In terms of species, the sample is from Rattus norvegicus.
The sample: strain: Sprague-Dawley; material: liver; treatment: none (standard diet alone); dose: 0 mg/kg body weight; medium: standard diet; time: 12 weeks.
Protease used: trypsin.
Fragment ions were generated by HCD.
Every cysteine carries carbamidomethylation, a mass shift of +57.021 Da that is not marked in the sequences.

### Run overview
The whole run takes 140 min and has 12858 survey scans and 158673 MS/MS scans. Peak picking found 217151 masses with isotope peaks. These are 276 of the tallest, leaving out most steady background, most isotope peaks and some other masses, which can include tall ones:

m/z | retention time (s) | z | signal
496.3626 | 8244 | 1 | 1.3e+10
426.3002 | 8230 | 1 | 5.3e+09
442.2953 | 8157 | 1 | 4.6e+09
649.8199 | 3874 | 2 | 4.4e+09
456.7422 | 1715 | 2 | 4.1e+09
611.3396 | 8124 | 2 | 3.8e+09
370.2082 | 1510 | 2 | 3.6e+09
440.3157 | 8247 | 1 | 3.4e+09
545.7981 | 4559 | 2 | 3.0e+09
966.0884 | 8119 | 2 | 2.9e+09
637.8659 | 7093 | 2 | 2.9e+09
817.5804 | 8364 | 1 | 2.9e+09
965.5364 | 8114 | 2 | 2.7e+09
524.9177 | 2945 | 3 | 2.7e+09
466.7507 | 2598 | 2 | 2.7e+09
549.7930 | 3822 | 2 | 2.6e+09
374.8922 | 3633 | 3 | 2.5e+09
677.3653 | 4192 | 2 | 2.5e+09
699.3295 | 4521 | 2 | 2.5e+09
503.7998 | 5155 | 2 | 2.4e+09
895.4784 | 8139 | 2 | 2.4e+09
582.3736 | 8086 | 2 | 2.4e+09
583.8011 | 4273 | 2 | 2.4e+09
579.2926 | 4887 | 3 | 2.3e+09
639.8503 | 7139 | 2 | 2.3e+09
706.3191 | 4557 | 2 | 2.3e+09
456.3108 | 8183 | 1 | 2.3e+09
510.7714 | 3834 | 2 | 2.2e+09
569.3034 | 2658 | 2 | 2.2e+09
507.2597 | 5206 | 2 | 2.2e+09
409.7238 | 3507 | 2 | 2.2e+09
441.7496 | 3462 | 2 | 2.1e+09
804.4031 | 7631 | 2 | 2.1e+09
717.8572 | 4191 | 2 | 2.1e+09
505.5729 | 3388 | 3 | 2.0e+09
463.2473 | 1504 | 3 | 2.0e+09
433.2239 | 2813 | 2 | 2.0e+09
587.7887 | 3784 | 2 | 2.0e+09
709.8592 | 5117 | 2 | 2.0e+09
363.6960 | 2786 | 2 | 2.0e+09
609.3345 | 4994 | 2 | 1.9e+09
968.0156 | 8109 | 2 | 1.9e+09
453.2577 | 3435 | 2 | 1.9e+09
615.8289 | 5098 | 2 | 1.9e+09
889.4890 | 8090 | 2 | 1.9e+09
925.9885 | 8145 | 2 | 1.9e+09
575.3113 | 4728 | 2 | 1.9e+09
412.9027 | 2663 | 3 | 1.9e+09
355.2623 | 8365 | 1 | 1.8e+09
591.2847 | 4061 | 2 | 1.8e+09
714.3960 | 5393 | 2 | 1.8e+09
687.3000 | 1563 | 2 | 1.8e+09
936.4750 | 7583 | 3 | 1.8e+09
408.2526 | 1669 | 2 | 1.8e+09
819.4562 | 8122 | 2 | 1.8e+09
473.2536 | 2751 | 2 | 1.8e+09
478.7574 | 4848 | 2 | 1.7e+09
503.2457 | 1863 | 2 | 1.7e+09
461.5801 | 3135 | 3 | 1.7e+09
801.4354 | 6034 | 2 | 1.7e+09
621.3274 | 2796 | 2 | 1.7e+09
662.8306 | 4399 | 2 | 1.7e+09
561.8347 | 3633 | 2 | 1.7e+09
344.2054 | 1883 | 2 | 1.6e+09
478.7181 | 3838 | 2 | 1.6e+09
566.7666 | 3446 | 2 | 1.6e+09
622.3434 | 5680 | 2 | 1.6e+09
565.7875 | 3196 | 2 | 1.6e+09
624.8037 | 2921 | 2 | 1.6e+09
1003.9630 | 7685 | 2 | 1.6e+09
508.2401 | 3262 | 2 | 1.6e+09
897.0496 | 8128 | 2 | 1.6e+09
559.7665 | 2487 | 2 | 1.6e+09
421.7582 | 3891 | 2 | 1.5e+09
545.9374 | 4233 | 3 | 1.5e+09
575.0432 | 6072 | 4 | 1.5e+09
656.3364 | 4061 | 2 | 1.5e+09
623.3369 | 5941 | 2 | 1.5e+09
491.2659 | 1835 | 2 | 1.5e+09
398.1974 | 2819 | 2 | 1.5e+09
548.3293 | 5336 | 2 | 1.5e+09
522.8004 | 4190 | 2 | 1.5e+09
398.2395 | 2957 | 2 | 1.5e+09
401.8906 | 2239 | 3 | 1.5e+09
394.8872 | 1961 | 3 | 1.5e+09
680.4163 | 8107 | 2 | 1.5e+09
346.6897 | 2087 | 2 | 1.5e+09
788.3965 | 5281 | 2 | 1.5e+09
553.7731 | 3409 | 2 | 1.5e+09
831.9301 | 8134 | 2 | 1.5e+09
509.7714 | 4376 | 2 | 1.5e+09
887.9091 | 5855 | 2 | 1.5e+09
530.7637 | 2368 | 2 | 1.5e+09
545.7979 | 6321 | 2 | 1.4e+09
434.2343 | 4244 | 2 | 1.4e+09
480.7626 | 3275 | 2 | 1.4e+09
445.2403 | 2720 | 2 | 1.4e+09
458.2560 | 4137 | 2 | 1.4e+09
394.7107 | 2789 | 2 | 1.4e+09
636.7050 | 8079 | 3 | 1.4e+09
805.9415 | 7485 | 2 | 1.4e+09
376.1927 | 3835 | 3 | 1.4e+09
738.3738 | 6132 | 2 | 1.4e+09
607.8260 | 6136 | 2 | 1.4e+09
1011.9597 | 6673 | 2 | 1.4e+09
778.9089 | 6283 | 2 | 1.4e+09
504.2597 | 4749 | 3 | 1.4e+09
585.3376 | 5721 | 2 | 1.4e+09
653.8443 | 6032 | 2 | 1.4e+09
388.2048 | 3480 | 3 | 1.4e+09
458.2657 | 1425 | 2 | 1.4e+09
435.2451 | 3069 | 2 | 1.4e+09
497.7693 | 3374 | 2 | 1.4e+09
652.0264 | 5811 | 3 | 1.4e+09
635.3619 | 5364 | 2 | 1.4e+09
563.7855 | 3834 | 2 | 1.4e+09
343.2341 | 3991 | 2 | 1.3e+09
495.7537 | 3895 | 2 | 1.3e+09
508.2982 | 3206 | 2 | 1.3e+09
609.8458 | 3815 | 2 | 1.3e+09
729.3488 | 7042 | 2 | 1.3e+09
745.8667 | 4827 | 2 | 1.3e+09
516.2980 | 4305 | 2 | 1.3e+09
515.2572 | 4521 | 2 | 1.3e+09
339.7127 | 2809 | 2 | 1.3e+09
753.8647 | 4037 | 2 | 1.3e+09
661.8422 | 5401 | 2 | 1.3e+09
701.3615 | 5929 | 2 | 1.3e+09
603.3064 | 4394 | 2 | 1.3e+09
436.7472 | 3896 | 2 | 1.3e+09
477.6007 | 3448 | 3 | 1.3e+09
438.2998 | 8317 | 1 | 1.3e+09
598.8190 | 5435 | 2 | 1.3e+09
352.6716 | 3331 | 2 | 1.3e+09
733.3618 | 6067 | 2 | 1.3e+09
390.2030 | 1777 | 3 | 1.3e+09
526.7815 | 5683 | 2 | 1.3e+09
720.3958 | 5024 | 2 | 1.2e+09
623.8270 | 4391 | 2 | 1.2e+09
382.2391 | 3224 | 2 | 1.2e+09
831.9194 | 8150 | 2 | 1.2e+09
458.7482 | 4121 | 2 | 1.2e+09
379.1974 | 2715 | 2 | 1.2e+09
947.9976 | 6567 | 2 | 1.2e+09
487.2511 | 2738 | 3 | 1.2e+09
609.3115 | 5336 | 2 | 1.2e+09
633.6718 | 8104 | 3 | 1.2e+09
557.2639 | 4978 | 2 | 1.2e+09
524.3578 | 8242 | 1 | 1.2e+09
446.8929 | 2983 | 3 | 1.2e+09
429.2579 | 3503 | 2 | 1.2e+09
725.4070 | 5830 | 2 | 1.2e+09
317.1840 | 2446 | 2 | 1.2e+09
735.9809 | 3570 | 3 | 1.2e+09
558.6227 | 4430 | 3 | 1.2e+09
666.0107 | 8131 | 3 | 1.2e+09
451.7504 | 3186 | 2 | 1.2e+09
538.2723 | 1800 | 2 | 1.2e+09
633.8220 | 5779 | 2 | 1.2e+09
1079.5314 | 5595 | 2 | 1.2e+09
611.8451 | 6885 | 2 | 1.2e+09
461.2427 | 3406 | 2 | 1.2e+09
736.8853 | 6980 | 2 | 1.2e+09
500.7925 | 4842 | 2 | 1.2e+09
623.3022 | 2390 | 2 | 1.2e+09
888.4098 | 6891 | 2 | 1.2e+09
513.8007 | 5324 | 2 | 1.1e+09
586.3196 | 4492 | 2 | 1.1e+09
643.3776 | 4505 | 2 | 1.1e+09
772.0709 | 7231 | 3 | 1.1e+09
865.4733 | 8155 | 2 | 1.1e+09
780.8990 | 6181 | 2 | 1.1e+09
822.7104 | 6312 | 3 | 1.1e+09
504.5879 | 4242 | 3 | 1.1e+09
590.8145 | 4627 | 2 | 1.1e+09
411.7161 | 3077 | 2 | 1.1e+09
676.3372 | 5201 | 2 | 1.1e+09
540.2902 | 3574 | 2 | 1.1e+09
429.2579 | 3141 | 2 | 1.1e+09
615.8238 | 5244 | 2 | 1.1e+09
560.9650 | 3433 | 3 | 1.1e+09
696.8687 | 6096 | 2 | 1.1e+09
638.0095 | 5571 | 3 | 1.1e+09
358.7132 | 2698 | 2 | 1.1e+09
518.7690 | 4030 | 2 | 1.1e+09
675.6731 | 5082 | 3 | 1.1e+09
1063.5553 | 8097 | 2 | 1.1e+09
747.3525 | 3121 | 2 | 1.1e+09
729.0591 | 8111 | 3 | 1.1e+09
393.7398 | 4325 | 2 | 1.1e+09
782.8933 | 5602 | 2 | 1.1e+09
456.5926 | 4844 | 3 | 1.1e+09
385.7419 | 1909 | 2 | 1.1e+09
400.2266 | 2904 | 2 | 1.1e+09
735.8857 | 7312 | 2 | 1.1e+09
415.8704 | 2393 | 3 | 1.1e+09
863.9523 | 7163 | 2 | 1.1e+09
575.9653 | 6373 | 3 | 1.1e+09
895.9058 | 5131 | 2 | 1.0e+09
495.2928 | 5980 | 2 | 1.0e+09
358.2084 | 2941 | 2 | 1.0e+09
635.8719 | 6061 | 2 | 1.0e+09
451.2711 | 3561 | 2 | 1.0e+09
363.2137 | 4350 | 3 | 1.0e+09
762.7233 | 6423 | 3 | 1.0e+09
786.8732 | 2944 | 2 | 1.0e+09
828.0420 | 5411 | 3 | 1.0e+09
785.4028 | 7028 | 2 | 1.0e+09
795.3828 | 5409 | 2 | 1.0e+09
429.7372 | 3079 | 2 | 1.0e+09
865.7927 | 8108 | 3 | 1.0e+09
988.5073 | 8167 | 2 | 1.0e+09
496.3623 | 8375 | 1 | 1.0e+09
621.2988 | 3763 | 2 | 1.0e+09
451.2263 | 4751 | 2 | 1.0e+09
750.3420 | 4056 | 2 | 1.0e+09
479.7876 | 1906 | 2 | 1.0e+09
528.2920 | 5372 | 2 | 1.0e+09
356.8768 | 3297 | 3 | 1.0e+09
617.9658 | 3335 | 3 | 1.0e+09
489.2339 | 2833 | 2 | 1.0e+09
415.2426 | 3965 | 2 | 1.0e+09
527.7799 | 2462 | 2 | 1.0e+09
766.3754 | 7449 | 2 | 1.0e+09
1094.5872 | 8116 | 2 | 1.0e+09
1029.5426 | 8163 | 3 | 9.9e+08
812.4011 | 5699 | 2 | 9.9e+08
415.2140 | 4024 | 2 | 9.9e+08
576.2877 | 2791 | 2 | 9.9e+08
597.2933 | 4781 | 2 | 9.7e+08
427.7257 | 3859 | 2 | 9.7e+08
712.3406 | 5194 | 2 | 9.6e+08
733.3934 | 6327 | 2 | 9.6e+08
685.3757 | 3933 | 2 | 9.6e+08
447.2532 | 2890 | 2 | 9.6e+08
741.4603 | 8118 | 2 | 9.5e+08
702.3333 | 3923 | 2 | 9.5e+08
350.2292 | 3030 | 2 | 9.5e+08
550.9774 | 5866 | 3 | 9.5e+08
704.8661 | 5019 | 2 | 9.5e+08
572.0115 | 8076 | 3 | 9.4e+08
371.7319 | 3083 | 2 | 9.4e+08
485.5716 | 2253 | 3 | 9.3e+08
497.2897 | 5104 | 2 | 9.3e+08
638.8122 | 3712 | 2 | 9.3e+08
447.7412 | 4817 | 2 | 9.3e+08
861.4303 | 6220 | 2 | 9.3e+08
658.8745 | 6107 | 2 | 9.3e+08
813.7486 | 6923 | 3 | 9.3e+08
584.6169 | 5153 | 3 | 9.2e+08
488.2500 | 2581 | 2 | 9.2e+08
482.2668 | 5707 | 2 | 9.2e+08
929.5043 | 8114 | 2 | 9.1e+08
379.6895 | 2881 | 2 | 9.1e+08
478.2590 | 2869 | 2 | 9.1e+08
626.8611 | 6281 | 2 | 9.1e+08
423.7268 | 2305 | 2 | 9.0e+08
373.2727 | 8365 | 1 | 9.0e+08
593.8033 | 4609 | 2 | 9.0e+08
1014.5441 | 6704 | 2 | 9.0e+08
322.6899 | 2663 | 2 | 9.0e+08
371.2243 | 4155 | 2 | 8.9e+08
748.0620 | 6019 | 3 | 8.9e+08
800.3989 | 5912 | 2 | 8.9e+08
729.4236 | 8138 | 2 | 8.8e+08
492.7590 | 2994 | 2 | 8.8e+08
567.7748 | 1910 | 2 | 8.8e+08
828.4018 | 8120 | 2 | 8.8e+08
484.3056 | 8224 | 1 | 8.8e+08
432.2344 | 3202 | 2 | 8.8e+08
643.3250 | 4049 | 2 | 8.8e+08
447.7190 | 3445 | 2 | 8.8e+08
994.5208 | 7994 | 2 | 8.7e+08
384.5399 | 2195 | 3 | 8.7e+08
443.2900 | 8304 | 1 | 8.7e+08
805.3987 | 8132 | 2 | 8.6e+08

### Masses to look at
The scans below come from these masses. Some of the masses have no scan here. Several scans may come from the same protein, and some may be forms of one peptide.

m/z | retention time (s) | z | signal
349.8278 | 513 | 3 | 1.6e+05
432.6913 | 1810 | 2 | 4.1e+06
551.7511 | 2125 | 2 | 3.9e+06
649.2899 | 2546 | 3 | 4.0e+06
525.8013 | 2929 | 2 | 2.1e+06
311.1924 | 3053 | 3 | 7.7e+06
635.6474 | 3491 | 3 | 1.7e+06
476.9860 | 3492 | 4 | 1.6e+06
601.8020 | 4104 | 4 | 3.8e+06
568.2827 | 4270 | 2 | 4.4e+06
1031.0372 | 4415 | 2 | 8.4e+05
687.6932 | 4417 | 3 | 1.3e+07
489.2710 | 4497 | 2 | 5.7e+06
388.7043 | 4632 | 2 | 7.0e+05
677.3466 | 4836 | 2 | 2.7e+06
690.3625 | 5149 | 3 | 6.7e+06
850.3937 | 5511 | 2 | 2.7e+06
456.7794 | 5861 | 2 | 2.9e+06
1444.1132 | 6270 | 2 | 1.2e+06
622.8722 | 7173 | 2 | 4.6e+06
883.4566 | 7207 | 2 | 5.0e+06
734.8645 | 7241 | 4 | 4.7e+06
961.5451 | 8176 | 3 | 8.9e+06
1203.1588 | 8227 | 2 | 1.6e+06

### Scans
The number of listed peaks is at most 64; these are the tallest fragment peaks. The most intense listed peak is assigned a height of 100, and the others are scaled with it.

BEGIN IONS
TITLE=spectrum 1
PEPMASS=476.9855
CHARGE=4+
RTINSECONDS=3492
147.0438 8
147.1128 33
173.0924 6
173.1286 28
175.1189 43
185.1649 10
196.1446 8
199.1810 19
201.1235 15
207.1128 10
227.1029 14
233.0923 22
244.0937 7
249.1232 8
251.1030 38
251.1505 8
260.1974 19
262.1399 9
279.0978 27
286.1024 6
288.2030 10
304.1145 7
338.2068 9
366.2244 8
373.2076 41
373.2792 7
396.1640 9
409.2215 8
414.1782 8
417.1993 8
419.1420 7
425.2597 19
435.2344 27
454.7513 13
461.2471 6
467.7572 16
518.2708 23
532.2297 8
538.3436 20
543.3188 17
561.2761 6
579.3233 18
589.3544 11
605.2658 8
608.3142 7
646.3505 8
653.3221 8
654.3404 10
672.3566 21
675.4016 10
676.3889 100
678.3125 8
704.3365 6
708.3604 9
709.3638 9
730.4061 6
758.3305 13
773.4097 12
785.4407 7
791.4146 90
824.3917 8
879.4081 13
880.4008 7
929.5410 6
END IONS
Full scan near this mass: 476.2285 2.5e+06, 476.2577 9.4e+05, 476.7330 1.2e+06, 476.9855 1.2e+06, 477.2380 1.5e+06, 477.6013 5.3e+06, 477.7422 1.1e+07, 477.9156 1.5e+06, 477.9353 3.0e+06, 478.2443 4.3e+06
Ion assignments: y1+ 147.11, a2+ 199.18, y3++ 207.11, b8-NH3++ 435.23, y6+ 758.33
Interpretation: LITSDKVENFSEEHEK (prob. 60%)
Protein: Wings apart-like protein homolog (Wapl, D4ADT3), if the peptide is right

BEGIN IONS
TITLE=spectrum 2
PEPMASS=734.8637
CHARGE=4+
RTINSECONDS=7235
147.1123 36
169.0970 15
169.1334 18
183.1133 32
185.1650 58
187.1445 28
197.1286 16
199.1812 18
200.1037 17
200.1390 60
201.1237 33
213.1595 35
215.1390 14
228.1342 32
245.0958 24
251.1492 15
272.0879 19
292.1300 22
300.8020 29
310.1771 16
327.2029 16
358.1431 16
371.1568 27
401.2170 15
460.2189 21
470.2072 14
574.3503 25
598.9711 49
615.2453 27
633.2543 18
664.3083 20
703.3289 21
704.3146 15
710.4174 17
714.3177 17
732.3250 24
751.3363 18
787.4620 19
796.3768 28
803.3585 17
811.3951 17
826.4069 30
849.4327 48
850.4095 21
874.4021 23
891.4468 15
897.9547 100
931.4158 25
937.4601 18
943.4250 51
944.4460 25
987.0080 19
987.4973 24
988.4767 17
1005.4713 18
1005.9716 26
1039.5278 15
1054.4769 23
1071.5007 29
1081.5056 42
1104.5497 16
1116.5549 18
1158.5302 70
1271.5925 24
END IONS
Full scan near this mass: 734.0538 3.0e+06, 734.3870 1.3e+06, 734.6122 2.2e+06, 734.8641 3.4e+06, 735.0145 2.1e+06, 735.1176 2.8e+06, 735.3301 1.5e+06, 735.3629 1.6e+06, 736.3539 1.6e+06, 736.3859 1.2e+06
Ion assignments: y1+ 147.11, b3+ 292.13, b5+ 460.22, y15+++ 598.97, b7+ 704.31, y14++ 849.43, y15++ 897.95, y18++ 1039.53, y20++ 1116.55
Interpretation: SGFPAPM[Oxidation]GPPSVPPSFRPEDELEHLTK as its M+1 isotope (prob. 85%)
Protein: Lipoma-preferred partner homolog (Lpp, Q5XI07)

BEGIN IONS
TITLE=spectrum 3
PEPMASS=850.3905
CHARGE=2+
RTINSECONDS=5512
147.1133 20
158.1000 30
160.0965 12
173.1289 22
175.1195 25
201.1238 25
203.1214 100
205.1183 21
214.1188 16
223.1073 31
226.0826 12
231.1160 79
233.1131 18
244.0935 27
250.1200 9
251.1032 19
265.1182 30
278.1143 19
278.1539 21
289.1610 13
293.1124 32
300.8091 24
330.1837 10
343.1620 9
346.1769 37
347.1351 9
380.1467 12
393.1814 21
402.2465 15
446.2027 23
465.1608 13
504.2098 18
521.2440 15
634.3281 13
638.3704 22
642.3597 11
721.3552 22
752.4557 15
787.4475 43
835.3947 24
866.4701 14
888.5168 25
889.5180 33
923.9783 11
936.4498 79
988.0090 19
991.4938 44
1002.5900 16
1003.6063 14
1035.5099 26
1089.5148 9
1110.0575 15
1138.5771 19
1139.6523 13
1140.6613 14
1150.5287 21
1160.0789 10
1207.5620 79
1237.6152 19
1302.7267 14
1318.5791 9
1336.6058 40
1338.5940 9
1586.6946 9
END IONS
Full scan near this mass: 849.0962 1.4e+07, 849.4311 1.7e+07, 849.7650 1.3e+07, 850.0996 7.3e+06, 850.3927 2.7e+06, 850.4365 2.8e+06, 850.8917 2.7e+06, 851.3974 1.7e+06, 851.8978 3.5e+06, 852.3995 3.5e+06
Ion assignments: y1+ 147.11, a2+ 173.13, b2+ 201.12, y2+ 278.15, b3-H2O+ 346.18, SYE internal 380.15, y3+ 393.18, YEGD internal 465.16, y4-NH3+ 504.21, y4+ 521.24, y5+ 634.33, y6+ 721.36, y7+ 835.39, y8+ 936.45, y9+ 1035.51, y10+ 1150.53, y11+ 1207.56, y12-H2O+ 1318.58, y12+ 1336.61, y14+ 1586.69
Interpretation: LSYEGDVTNSLQDMK (prob. 90%)
Protein: Alpha-2 antiplasmin (Serpinf1, Q68G45)
Another precursor seems to contribute: MVVNEGADGGQSVYHIHLHVLGGR, 3+, precursor 849.10. Ions: y1+ 175.12, b2+ 231.12, y3+ 289.16, b3+ 330.18, y4+ 402.25, y6+ 638.37, y8+ 888.52

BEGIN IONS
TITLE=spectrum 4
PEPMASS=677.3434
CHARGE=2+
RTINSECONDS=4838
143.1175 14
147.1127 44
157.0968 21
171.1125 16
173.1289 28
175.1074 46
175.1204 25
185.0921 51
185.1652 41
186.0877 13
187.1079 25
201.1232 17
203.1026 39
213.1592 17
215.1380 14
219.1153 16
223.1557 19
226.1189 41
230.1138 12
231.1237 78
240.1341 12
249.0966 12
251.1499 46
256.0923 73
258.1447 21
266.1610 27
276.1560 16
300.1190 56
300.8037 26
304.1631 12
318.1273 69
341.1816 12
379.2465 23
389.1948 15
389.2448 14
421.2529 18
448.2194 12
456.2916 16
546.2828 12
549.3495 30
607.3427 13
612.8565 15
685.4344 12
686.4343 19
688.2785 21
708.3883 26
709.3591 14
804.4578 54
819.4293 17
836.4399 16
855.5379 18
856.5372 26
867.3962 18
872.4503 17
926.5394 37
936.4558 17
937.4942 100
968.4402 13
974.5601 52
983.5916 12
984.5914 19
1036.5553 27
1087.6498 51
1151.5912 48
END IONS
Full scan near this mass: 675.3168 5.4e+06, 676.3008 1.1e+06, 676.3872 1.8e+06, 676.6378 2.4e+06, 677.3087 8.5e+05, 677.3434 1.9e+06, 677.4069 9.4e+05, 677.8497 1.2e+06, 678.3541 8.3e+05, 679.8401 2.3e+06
Ion assignments: y1+ 147.11, a2+ 175.11, b2-H2O+ 185.09, b2+ 203.10, y2-H2O+ 258.14, y2+ 276.16, b3-H2O+ 300.12, b3+ 318.13, y3+ 389.24, QTFA internal 448.22, y5+ 607.34, y6+ 708.39, y7-NH3+ 819.43, y7+ 836.44, y8+ 937.49, y9+ 1036.56, y10+ 1151.59
Interpretation: TTDVTQTFAIEK (prob. 90%)
Protein: Hepatocyte growth factor activator serine protease (Hgfac, F7ELL4)
Another precursor seems to contribute: KHLGLPVFNTVK, 2+, precursor 676.91. Ions: b2+ 266.16, b3+ 379.25, b5+ 549.35, y7+ 804.46, y9+ 974.56, y10+ 1087.65

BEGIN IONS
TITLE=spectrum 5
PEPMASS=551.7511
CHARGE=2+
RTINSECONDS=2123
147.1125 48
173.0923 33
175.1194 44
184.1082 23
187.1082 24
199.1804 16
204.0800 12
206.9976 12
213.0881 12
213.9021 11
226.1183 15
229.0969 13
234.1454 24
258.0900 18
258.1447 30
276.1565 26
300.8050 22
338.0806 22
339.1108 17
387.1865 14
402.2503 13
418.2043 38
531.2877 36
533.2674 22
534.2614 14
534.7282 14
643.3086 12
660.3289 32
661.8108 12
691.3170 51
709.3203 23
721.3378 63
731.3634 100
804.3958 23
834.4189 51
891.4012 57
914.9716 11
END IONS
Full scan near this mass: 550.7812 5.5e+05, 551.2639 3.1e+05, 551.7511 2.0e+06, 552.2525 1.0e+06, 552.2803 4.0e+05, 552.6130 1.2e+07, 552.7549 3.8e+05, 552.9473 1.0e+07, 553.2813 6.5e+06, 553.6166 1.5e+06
Ion assignments: y1+ 175.12, a2+ 184.11, y3+ 402.25, y4+ 531.29, y5-NH3+ 643.31, y5+ 660.33, y6+ 731.36, y7+ 891.40
Interpretation: NPCAEENLR (prob. 99%)
Protein: F-box only protein 6 (Fbxo6, Q923V4)

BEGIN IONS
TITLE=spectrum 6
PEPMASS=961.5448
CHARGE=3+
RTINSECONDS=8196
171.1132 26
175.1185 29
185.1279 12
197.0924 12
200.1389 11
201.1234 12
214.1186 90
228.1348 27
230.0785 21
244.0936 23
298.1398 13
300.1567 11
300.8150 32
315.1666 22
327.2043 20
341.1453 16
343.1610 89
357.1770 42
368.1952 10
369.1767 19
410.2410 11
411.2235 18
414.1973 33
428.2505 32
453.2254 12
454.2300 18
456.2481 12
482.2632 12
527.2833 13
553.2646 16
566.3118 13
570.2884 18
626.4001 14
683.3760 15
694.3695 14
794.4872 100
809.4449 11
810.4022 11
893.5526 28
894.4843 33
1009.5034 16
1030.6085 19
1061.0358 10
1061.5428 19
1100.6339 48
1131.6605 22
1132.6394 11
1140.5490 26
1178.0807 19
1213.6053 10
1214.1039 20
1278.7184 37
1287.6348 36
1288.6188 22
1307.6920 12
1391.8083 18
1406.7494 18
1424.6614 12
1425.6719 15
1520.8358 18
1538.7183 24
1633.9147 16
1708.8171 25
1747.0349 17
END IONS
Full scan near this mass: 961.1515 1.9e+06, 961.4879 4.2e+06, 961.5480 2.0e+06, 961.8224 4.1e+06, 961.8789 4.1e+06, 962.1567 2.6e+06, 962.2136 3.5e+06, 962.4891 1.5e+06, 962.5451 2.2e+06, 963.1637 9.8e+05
Ion assignments: y1+ 175.12, b2-NH3+ 197.09, b2+ 214.12, b3+ 327.20, PEN internal 341.15, INE internal 357.18, APQL internal 410.24, NELP internal 454.23, b5-NH3+ 553.26, b5+ 570.29, y5+ 626.40, b6+ 683.38, y7+ 794.49, y8+ 893.55, y9+ 1030.61, y19++ 1100.63, y10+ 1131.66, y11+ 1278.72, y12+ 1391.81, y13+ 1520.84, y14+ 1633.91, y15+ 1747.03
Interpretation: VNINELPENILLELFTHVPAPQLLR (prob. 99%)
Protein: F-box only protein 6 (Fbxo6, Q923V4)
Another precursor seems to contribute: LGGDLASFGELLGLNHFMDTVQLFMR, 3+, precursor 961.15. Ions: b2+ 171.11, b3+ 228.13, b4+ 343.16, y3+ 453.23, b5+ 456.25, b6+ 527.28, y4+ 566.31, y5+ 694.37, y7+ 894.48, y9+ 1140.55, y12+ 1538.72, y14+ 1708.82

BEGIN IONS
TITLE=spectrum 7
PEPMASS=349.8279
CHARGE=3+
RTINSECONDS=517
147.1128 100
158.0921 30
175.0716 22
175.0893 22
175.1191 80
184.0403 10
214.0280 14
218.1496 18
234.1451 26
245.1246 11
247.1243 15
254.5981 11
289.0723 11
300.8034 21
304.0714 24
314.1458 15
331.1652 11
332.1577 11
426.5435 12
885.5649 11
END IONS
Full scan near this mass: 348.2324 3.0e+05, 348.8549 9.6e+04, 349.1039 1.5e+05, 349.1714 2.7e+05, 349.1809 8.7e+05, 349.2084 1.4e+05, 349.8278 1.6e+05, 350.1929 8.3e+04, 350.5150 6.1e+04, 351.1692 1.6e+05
Ion assignments: none made
Interpretation: no peptide assigned

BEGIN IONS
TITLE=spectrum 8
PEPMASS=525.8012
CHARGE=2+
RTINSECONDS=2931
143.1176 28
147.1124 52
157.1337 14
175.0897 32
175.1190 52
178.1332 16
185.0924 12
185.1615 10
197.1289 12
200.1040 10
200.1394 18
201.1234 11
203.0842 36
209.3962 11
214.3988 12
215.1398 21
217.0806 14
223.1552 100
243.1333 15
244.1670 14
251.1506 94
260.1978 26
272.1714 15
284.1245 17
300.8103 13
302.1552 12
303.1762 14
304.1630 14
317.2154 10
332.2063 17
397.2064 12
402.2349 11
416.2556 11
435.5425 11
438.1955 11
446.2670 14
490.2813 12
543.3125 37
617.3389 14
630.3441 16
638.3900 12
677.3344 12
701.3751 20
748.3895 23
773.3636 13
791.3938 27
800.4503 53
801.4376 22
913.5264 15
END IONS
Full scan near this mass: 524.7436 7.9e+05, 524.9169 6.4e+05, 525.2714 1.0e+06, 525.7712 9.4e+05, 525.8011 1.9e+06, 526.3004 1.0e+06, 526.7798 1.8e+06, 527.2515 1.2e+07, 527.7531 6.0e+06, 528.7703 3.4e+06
Ion assignments: y1+ 147.11, SP internal 185.09, EI-CO internal 215.14, a2+ 223.16, EI internal 243.13, b2+ 251.15, y2+ 260.20, PGE internal 284.12, b6++ 303.18, b3-H2O+ 332.21, PGEI internal 397.21, y4+ 446.27, b5-H2O+ 490.28, y5+ 543.31, y6+ 630.34, y7+ 701.38, b8+ 791.39, y8+ 800.45, y9+ 913.53
Interpretation: HLVASPGEIK (prob. 99%)
Protein: Apolipoprotein N (Apon, A6KSB3)

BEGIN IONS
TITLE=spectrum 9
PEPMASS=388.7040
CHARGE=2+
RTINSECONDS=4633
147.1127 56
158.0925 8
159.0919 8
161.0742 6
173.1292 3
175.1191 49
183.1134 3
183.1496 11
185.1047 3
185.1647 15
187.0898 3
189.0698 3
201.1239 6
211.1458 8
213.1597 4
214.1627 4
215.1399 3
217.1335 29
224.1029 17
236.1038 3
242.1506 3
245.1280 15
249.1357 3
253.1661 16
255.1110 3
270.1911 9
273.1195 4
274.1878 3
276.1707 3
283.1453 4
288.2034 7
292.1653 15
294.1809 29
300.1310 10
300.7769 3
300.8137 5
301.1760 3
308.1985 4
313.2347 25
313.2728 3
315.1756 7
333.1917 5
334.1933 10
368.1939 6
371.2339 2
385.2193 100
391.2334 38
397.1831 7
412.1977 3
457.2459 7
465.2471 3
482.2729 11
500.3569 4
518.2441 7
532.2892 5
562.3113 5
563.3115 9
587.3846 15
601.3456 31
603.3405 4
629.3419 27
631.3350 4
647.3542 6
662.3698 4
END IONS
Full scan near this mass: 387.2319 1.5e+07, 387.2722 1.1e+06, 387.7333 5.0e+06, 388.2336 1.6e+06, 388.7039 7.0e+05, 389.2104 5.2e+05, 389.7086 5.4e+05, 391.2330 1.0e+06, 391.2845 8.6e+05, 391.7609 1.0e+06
Ion assignments: none made
Interpretation: no confident match

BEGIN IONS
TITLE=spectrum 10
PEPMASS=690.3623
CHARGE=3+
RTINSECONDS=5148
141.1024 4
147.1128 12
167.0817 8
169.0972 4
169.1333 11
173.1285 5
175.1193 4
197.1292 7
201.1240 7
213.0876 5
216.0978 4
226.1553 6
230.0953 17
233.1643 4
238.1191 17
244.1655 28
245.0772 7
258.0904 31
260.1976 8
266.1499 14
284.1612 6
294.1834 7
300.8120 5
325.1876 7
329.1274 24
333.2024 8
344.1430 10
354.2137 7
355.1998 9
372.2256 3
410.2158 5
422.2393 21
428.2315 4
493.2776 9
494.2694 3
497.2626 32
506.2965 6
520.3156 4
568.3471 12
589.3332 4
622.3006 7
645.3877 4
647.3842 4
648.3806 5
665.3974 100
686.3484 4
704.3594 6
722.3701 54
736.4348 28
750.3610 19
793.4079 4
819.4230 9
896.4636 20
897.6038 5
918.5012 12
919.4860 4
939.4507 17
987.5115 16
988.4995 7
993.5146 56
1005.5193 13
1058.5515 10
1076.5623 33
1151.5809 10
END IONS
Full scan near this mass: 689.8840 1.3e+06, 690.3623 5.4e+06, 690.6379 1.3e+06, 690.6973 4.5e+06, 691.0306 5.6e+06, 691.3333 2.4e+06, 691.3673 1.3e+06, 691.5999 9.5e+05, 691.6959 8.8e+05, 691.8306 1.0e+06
Ion assignments: AP-CO internal 141.10, y1+ 147.11, AP internal 169.10, PV-CO internal 169.13, PV internal 197.13, DP internal 213.09, y2-H2O+ 226.16, PC-CO internal 230.10, y2+ 244.17, PC internal 258.09, APP internal 266.15, PVS internal 284.16, PPV internal 294.18, PVQ internal 325.19, APC internal 329.13, y6++ 333.20, y3-H2O+ 354.21, y3-NH3+ 355.20, y3+ 372.23, b7++ 410.22, PPVQ internal 422.24, y9++ 497.26, b4+ 506.30, y5+ 568.35, b5-H2O+ 589.33, PCAPPV internal 622.30, y6+ 665.40, b6-H2O+ 704.36, b6+ 722.37, y7+ 736.43, b7+ 819.42, y8+ 896.46, b9-H2O+ 987.51, b9-NH3+ 988.50, y9+ 993.51, b9+ 1005.52, b10-H2O+ 1058.55, b10+ 1076.56, y11+ 1151.58
Interpretation: KTYITDPVSAPCAPPVQPK (prob. 99%)
Protein: Lipoma-preferred partner homolog (Lpp, Q5XI07)

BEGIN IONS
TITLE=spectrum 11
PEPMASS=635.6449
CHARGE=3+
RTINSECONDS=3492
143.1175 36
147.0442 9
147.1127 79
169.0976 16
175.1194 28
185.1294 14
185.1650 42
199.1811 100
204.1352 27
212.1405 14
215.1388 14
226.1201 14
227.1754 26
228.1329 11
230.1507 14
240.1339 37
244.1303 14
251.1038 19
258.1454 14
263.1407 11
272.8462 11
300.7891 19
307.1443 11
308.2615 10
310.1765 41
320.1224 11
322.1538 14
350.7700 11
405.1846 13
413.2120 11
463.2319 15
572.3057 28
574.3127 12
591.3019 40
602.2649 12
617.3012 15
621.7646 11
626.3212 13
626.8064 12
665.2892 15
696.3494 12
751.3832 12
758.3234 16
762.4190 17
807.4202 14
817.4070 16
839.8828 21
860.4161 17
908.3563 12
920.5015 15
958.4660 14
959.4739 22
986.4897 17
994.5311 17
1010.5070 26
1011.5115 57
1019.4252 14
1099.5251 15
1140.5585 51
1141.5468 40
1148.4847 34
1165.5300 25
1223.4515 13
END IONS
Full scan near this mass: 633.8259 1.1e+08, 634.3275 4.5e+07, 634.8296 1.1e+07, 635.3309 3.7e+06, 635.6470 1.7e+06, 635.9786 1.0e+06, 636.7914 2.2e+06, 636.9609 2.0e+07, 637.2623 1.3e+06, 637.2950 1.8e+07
Ion assignments: y1+ 147.11, a2+ 199.18, b2+ 227.18, y2-H2O+ 258.15, y3+ 413.21, b10++ 574.31, y6+ 758.32, y14++ 839.88, y8+ 1019.43, y9+ 1148.48
Interpretation: LITSDKVENFSEEHEK (prob. 90%)
Protein: Wings apart-like protein homolog (Wapl, D4ADT3)

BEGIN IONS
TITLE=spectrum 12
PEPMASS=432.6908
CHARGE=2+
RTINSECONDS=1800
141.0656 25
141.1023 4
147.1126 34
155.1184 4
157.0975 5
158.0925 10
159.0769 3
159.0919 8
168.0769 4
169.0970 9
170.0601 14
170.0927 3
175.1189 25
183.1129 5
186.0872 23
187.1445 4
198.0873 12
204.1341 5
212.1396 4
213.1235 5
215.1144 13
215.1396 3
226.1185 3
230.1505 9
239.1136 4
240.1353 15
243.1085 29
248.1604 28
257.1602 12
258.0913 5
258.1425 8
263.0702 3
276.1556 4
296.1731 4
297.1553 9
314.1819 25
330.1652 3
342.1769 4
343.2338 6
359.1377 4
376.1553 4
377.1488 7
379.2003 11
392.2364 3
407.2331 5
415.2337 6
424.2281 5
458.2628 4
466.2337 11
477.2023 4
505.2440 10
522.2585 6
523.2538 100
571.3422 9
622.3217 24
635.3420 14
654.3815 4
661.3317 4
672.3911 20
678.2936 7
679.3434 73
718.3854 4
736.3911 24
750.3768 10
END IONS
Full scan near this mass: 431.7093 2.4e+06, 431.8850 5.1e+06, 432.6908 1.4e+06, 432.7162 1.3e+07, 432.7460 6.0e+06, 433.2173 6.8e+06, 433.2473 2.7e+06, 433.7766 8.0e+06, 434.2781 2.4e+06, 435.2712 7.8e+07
Ion assignments: y1+ 147.11, Imm-W 159.09, y2-H2O+ 258.14, y2+ 276.16, y6+ 678.29
Interpretation: WGTDEEK (prob. 35%)
Protein: Annexin A5 (Anxa5, P14668), if the peptide is right
Another precursor seems to contribute: GGAGVGSMTK, 2+, precursor 432.72. Ions: b3+ 186.09, b4+ 243.11, y2+ 248.16, b5+ 342.18, y3+ 379.20, y4+ 466.23, y5+ 523.25, y6+ 622.32, y7+ 679.34, y8+ 750.38

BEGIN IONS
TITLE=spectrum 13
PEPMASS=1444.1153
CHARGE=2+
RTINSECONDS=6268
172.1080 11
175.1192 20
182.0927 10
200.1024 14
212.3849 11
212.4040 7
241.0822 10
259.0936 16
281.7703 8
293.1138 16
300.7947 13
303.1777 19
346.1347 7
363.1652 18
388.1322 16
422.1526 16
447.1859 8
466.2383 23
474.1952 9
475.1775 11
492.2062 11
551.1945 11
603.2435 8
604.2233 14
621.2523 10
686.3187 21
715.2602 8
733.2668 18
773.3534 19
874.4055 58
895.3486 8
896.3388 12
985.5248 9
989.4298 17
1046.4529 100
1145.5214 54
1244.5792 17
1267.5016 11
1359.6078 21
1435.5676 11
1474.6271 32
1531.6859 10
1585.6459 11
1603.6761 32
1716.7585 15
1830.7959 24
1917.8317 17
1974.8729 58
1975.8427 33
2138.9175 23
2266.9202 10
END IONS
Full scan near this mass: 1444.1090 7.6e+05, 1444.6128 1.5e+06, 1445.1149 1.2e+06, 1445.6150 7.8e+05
Ion assignments: a2+ 172.11, y1+ 175.12, b2-H2O+ 182.09, b2+ 200.10, EE-H2O internal 241.08, EE internal 259.09, YE internal 293.11, y2+ 303.18, b3-NH3+ 346.13, b3+ 363.17, EEE internal 388.13, YEE internal 422.15, y3+ 466.24, b4-H2O+ 474.20, b4-NH3+ 475.18, b4+ 492.21, YEEE internal 551.19, b5-H2O+ 603.24, b5-NH3+ 604.22, b5+ 621.25, y5+ 686.32, b6-NH3+ 733.27, y6+ 773.35, y7+ 874.41, b7-H2O+ 895.35, b7-NH3+ 896.34, y8+ 989.43, y9+ 1046.45, y10+ 1145.52, y11+ 1244.58, b11-NH3+ 1267.50, y12+ 1359.61, precursor-NH3++ 1435.57, y13+ 1474.63, y14-H2O+ 1585.65, y14+ 1603.68, y15+ 1716.76, y16+ 1830.80, y17+ 1917.83, y18+ 1974.87, y20+ 2266.92
Interpretation: QAYEEEYGSNLEDDVVGDTSGYYQR (prob. 99%)
Protein: Annexin A5 (Anxa5, P14668)

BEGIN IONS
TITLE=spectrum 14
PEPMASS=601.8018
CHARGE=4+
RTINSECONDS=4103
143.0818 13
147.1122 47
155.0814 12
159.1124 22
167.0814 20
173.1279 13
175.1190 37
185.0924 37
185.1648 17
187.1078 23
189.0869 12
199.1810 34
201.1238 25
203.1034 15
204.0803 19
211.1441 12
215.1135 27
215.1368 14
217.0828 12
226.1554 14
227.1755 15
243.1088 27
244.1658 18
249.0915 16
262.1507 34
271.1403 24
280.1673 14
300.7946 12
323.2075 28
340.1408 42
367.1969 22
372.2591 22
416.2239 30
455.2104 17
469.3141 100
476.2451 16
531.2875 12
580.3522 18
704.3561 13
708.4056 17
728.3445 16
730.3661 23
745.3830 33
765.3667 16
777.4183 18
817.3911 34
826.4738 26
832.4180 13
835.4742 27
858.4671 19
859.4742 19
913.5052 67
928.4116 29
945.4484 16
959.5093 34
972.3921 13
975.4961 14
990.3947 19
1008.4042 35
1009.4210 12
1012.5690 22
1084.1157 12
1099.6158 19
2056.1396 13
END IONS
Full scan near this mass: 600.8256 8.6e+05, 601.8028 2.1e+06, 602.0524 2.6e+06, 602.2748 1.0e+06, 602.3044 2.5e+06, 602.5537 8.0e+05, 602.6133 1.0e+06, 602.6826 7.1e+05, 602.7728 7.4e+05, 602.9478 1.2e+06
Ion assignments: y1+ 147.11, a2+ 249.09, PPK internal 323.21, y3+ 372.26, y4+ 469.31, y6-NH3+ 708.41, y7+ 826.47, y8+ 913.51, b9-H2O+ 990.39, b9+ 1008.40, y9+ 1012.57, y10+ 1099.62
Interpretation: M[Oxidation]ETTHSFGTPSISVSTQQPPKK (prob. 90%)
Protein: Lipoma-preferred partner homolog (Lpp, Q5XI07)

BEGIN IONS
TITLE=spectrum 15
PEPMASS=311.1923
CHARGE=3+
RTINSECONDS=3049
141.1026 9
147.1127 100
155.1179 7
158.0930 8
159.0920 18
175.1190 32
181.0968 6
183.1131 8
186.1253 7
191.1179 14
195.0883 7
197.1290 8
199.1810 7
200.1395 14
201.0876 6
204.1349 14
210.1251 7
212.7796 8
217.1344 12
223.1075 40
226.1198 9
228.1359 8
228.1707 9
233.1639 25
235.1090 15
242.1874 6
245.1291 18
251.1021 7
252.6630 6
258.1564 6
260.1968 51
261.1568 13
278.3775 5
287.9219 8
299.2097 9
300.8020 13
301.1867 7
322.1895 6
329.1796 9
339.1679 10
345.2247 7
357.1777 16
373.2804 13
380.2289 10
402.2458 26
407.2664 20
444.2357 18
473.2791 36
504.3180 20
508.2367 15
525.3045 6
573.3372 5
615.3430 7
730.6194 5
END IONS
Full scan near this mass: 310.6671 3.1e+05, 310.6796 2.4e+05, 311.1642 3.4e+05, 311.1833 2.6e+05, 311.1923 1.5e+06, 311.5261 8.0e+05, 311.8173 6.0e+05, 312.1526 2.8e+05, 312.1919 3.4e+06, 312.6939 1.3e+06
Ion assignments: b3-H2O++ 141.10, y1+ 147.11, y3++ 204.13, b2+ 228.17, y2-H2O+ 242.19, y4++ 252.66, y2+ 260.20, b3+ 299.21, KAE internal 329.18, y3+ 407.27, y4+ 504.32, b5+ 525.30
Interpretation: VKAEPFIK (prob. 99%)
Protein: Eukaryotic translation initiation factor 5 (Eif5, Q07205)

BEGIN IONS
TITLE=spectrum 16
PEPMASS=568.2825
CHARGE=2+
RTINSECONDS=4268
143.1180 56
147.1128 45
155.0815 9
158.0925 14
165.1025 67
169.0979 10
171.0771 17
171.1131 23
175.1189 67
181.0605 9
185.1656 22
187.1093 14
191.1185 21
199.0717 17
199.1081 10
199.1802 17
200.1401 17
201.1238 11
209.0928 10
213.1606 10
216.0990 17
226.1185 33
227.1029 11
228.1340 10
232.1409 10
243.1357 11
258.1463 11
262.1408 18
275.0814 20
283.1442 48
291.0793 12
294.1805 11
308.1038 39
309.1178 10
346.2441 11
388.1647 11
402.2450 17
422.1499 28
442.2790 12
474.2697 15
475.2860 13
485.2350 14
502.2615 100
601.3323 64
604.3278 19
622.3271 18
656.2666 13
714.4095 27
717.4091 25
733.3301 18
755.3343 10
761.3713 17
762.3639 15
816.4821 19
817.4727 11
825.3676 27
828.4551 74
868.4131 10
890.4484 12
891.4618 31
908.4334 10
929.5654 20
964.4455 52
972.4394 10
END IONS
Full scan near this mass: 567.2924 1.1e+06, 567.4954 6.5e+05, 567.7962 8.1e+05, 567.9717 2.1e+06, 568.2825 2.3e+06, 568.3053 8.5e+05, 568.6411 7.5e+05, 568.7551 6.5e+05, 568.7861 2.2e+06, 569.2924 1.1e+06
Ion assignments: y1-NH3+ 158.09, y1+ 175.12, b2+ 308.10, CNI internal 388.16, b3+ 422.15, y4-NH3+ 485.24, y4+ 502.26, y5+ 601.33, y6+ 714.41, y7+ 828.46
Interpretation: FCNIVPTER (prob. 99%)
Protein: Hepatocyte growth factor activator serine protease (Hgfac, F7ELL4)

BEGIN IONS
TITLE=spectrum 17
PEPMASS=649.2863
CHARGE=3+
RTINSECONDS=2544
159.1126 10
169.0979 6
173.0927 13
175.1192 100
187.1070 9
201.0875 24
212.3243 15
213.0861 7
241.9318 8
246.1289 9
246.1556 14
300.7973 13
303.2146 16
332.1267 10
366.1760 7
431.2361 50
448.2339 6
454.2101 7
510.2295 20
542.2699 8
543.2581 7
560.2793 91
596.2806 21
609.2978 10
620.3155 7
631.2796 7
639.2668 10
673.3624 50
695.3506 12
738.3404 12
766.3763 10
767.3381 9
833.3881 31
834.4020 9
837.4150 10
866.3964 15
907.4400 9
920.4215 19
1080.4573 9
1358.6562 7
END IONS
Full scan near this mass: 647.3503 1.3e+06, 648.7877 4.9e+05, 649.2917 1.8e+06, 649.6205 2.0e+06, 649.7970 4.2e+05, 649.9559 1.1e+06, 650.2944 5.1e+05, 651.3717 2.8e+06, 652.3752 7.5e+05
Ion assignments: a2+ 159.11, b2-H2O+ 169.10, y1+ 175.12, b2+ 187.11, y2+ 246.16, HVE internal 366.18, y4+ 431.24, b5+ 510.23, y5-H2O+ 542.27, y5-NH3+ 543.26, y5+ 560.28, b6+ 609.30, y6+ 673.36, b7+ 738.34, y7+ 833.39, b8+ 866.40, y8+ 920.42, y9+ 1080.46
Interpretation: VSEGHVEQCSCIEGQAR (prob. 99%)
Protein: Hepatocyte growth factor activator serine protease (Hgfac, F7ELL4)

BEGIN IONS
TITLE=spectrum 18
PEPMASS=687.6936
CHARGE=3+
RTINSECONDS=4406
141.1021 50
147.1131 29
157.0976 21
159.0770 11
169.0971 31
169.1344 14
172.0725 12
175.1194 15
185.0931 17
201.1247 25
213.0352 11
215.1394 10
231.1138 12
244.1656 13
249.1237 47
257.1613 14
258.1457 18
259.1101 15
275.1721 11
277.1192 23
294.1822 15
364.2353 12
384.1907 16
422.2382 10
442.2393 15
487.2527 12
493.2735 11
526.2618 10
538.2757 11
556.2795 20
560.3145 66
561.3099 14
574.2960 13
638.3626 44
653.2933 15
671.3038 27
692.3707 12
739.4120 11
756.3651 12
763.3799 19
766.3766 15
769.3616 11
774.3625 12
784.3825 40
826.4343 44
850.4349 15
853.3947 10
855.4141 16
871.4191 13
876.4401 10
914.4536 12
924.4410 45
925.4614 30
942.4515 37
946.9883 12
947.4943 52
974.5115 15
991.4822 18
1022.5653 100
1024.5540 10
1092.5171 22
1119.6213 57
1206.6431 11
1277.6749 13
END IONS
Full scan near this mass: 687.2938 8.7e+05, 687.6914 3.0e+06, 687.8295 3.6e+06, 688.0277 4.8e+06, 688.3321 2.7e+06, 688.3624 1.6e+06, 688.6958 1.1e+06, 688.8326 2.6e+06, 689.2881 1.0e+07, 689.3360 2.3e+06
Ion assignments: a2+ 141.10, y1+ 147.11, SP-CO internal 157.10, AS internal 159.08, b2+ 169.10, SP internal 185.09, SI internal 201.12, VTG internal 258.15, PPV internal 294.18, y4+ 442.24, y11++ 560.31, y6+ 638.36, b8-H2O+ 653.29, b8+ 671.30, y7+ 739.41, b9-H2O+ 766.38, b9+ 784.38, y8+ 826.43, b10+ 855.41, a11+ 914.45, b11-H2O+ 924.44, b11+ 942.45, y20++ 946.99, y10+ 1022.57, y11+ 1119.62, y12+ 1206.64, y13+ 1277.67
Interpretation: APPGSSSSIASPPVSTPVTGHK (prob. 98%)
Protein: Lipoma-preferred partner homolog (Lpp, Q5XI07)

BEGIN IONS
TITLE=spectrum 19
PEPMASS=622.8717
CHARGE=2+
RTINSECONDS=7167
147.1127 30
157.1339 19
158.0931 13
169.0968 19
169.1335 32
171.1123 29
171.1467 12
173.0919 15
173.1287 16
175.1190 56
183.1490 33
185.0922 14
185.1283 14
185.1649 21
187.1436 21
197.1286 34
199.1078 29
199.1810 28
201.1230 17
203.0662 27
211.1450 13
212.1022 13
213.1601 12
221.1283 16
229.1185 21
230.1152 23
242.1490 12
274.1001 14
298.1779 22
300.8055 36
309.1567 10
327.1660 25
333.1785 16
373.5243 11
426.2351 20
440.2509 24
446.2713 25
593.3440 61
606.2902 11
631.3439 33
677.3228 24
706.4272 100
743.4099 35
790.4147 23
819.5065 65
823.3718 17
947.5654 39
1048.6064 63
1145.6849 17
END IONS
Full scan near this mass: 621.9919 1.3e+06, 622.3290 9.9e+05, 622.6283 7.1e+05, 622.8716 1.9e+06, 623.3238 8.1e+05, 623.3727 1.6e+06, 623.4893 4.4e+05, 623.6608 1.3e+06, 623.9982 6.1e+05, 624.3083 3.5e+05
Ion assignments: y1-NH3+ 158.09, a2+ 169.13, PT-CO internal 171.11, y1+ 175.12, b2+ 197.13, PT internal 199.11, TQ-H2O internal 212.10, TQ internal 230.12, QI internal 242.15, b3+ 298.18, PTQ-H2O internal 309.16, PTQ internal 327.17, b4+ 426.24, PTQI internal 440.25, y4+ 446.27, y5+ 593.34, y6+ 706.43, y7+ 819.51, y8+ 947.57, y9+ 1048.61, y10+ 1145.68
Interpretation: VPTQILFGTLR (prob. 99%)
Protein: Monocyte differentiation antigen CD14 (Cd14, Q63691)

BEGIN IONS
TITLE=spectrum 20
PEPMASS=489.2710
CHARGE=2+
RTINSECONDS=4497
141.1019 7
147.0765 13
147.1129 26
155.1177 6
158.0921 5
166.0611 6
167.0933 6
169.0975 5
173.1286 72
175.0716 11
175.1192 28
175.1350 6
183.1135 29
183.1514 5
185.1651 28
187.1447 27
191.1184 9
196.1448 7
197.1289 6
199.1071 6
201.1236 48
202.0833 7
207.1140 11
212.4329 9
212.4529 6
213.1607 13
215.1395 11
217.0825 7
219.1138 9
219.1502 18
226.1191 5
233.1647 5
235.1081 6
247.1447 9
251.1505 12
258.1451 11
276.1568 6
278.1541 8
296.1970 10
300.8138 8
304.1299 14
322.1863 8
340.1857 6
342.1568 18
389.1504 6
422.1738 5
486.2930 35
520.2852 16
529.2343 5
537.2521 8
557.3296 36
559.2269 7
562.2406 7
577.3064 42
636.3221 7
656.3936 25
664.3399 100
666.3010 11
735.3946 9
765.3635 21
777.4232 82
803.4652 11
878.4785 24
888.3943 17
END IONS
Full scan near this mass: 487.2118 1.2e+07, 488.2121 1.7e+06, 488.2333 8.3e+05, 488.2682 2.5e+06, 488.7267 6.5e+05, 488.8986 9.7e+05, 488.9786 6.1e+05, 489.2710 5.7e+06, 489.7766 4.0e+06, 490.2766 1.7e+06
Ion assignments: a2+ 147.08, y1+ 147.11, b2+ 175.07, y2-H2O+ 258.15, y2+ 276.16, b3-H2O+ 304.13, y4+ 486.29, y5+ 557.33, y6+ 656.39, y7+ 803.47
Interpretation: SSFVAPLEK (prob. 95%)
Protein: Alpha-2 antiplasmin (Serpinf1, Q68G45)

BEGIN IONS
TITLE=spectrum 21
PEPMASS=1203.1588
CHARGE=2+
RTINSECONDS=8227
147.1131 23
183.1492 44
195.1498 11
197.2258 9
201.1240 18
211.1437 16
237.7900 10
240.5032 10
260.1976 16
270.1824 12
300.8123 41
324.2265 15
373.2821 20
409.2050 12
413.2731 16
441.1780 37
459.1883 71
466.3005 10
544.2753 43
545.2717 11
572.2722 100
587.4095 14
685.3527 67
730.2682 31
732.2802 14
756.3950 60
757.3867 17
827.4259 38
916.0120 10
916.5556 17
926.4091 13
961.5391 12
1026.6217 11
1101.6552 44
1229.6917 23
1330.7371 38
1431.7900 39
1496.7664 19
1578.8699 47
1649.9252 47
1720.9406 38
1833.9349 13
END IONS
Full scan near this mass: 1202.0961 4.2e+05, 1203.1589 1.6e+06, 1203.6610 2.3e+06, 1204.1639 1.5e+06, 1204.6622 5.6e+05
Ion assignments: y1+ 147.11, PL-CO internal 183.15, PL internal 211.14, y2+ 260.20, PLL internal 324.23, y3+ 373.28, b4-H2O+ 441.18, b4+ 459.19, PLLAA internal 466.30, a5+ 544.28, b5+ 572.27, y5+ 587.41, b6+ 685.35, b7+ 756.40, b8+ 827.43, y8+ 916.56, y9-H2O+ 1026.62, y10+ 1101.66, y11+ 1229.69, y12+ 1330.74, y13+ 1431.79, y14+ 1578.87, y15+ 1649.93, y16+ 1720.94
Interpretation: [Gln->pyro-Glu]-QYSPLLAAFTTQGQSELTLLLK (prob. 90%)
Protein: eIF5-mimic protein 2 (Bzw1, Q6P7P5)

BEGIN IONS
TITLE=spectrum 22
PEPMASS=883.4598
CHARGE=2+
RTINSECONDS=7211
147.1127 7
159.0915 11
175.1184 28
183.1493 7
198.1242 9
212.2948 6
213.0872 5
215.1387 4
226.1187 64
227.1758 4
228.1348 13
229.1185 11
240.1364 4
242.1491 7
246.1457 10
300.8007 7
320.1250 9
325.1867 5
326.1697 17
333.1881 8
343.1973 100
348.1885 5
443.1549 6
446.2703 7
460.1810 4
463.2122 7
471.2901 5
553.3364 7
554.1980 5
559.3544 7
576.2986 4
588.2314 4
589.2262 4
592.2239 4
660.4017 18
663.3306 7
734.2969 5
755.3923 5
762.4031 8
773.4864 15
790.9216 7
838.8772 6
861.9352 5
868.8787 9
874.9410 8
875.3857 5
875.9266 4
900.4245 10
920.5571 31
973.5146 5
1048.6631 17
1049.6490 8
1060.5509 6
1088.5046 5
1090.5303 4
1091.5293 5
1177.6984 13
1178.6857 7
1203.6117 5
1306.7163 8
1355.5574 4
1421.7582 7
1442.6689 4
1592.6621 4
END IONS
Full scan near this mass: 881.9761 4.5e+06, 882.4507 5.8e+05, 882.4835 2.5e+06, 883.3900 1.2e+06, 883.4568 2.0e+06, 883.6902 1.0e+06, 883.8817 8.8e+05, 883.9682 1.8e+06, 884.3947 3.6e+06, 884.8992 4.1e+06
Ion assignments: Imm-W 159.09, y1+ 175.12, y3+ 333.19, y4+ 446.27, b4+ 460.18, y5+ 559.35, b5+ 589.23, y6+ 660.40, y7+ 773.49, precursor-NH3++ 874.94, y8+ 920.56, b9-H2O+ 1088.50, y10+ 1177.70, y12+ 1421.76
Interpretation: WGTDEEKFITILGTR (prob. 99%)
Protein: Annexin A5 (Anxa5, P14668)

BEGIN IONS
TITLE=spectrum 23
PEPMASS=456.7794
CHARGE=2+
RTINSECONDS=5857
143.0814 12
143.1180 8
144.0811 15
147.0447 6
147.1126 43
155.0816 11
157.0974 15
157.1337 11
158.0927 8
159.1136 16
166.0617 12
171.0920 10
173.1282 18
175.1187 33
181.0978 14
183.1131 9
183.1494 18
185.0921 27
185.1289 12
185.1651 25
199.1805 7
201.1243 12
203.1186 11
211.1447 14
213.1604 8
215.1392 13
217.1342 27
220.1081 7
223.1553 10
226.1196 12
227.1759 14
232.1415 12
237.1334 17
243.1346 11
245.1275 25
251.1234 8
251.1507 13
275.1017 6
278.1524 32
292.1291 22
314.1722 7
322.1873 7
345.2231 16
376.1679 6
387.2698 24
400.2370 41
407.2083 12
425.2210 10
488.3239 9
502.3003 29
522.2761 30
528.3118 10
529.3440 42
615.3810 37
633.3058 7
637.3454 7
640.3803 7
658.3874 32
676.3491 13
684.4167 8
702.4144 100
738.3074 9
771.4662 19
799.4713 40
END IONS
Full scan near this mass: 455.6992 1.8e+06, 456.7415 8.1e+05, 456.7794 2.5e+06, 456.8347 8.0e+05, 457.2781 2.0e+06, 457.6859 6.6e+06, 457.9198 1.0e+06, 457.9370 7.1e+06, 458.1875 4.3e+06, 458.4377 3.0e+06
Ion assignments: y1-NH3+ 158.09, y1+ 175.12, a2+ 183.15, b2+ 211.14, y3+ 387.27, y7++ 400.24, y4+ 502.30, y5+ 615.38, y6+ 702.41, y7+ 799.47
Interpretation: LPSIDLVR (prob. 99%)
Protein: Apolipoprotein N (Apon, A6KSB3)

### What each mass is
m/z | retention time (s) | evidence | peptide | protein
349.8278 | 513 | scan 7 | not assigned | -
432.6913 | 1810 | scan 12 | WGTDEEK (only a guess) | Anxa5, if the peptide is right
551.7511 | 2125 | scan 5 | NPCAEENLR | Fbxo6
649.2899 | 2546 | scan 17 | VSEGHVEQCSCIEGQAR | Hgfac
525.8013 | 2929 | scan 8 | HLVASPGEIK | Apon
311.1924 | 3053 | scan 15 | VKAEPFIK | Eif5
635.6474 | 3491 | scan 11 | LITSDKVENFSEEHEK | Wapl
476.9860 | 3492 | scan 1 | LITSDKVENFSEEHEK (uncertain) | Wapl, if the peptide is right
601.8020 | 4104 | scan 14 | M[Oxidation]ETTHSFGTPSISVSTQQPPKK | Lpp
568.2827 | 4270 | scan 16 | FCNIVPTER | Hgfac
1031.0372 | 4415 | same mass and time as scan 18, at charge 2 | APPGSSSSIASPPVSTPVTGHK | Lpp
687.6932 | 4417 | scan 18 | APPGSSSSIASPPVSTPVTGHK | Lpp
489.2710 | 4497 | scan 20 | SSFVAPLEK | Serpinf1
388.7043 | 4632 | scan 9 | not assigned | -
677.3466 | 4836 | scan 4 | TTDVTQTFAIEK | Hgfac
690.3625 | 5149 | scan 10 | KTYITDPVSAPCAPPVQPK | Lpp
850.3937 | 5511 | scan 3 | LSYEGDVTNSLQDMK | Serpinf1
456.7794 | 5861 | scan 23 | LPSIDLVR | Apon
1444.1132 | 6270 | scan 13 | QAYEEEYGSNLEDDVVGDTSGYYQR | Anxa5
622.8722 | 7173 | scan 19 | VPTQILFGTLR | Cd14
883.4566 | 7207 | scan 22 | WGTDEEKFITILGTR | Anxa5
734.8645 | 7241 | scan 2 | SGFPAPM[Oxidation]GPPSVPPSFRPEDELEHLTK as its M+1 isotope | Lpp
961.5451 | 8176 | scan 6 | VNINELPENILLELFTHVPAPQLLR | Fbxo6
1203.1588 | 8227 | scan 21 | [Gln->pyro-Glu]-QYSPLLAAFTTQGQSELTLLLK | Bzw1

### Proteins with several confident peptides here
- Scans 2, 10, 14 and 18: 4 peptides of Lipoma-preferred partner homolog (Lpp, Q5XI07). These scans cover residues 23-44, 142-163, 350-368 and 392-418 of its 632 residues.
- Scans 3 and 20: 2 peptides of Alpha-2 antiplasmin (Serpinf1, Q68G45). These scans cover residues 152-160 and 319-333 of its 418 residues.
- Scans 4, 16 and 17: 3 peptides of Hepatocyte growth factor activator serine protease (Hgfac, F7ELL4). These scans cover residues 255-271, 312-320 and 506-517 of its 691 residues.
- Scans 5 and 6: 2 peptides of F-box only protein 6 (Fbxo6, Q923V4). These scans cover residues 2-26 and 82-90 of its 284 residues.
- Scans 8 and 23: 2 peptides of Apolipoprotein N (Apon, A6KSB3). These scans cover residues 133-142 and 176-183 of its 255 residues.
- Scans 13 and 22: 2 peptides of Annexin A5 (Anxa5, P14668). These scans cover residues 125-149 and 185-199 of its 319 residues. Scan 12 may belong here too.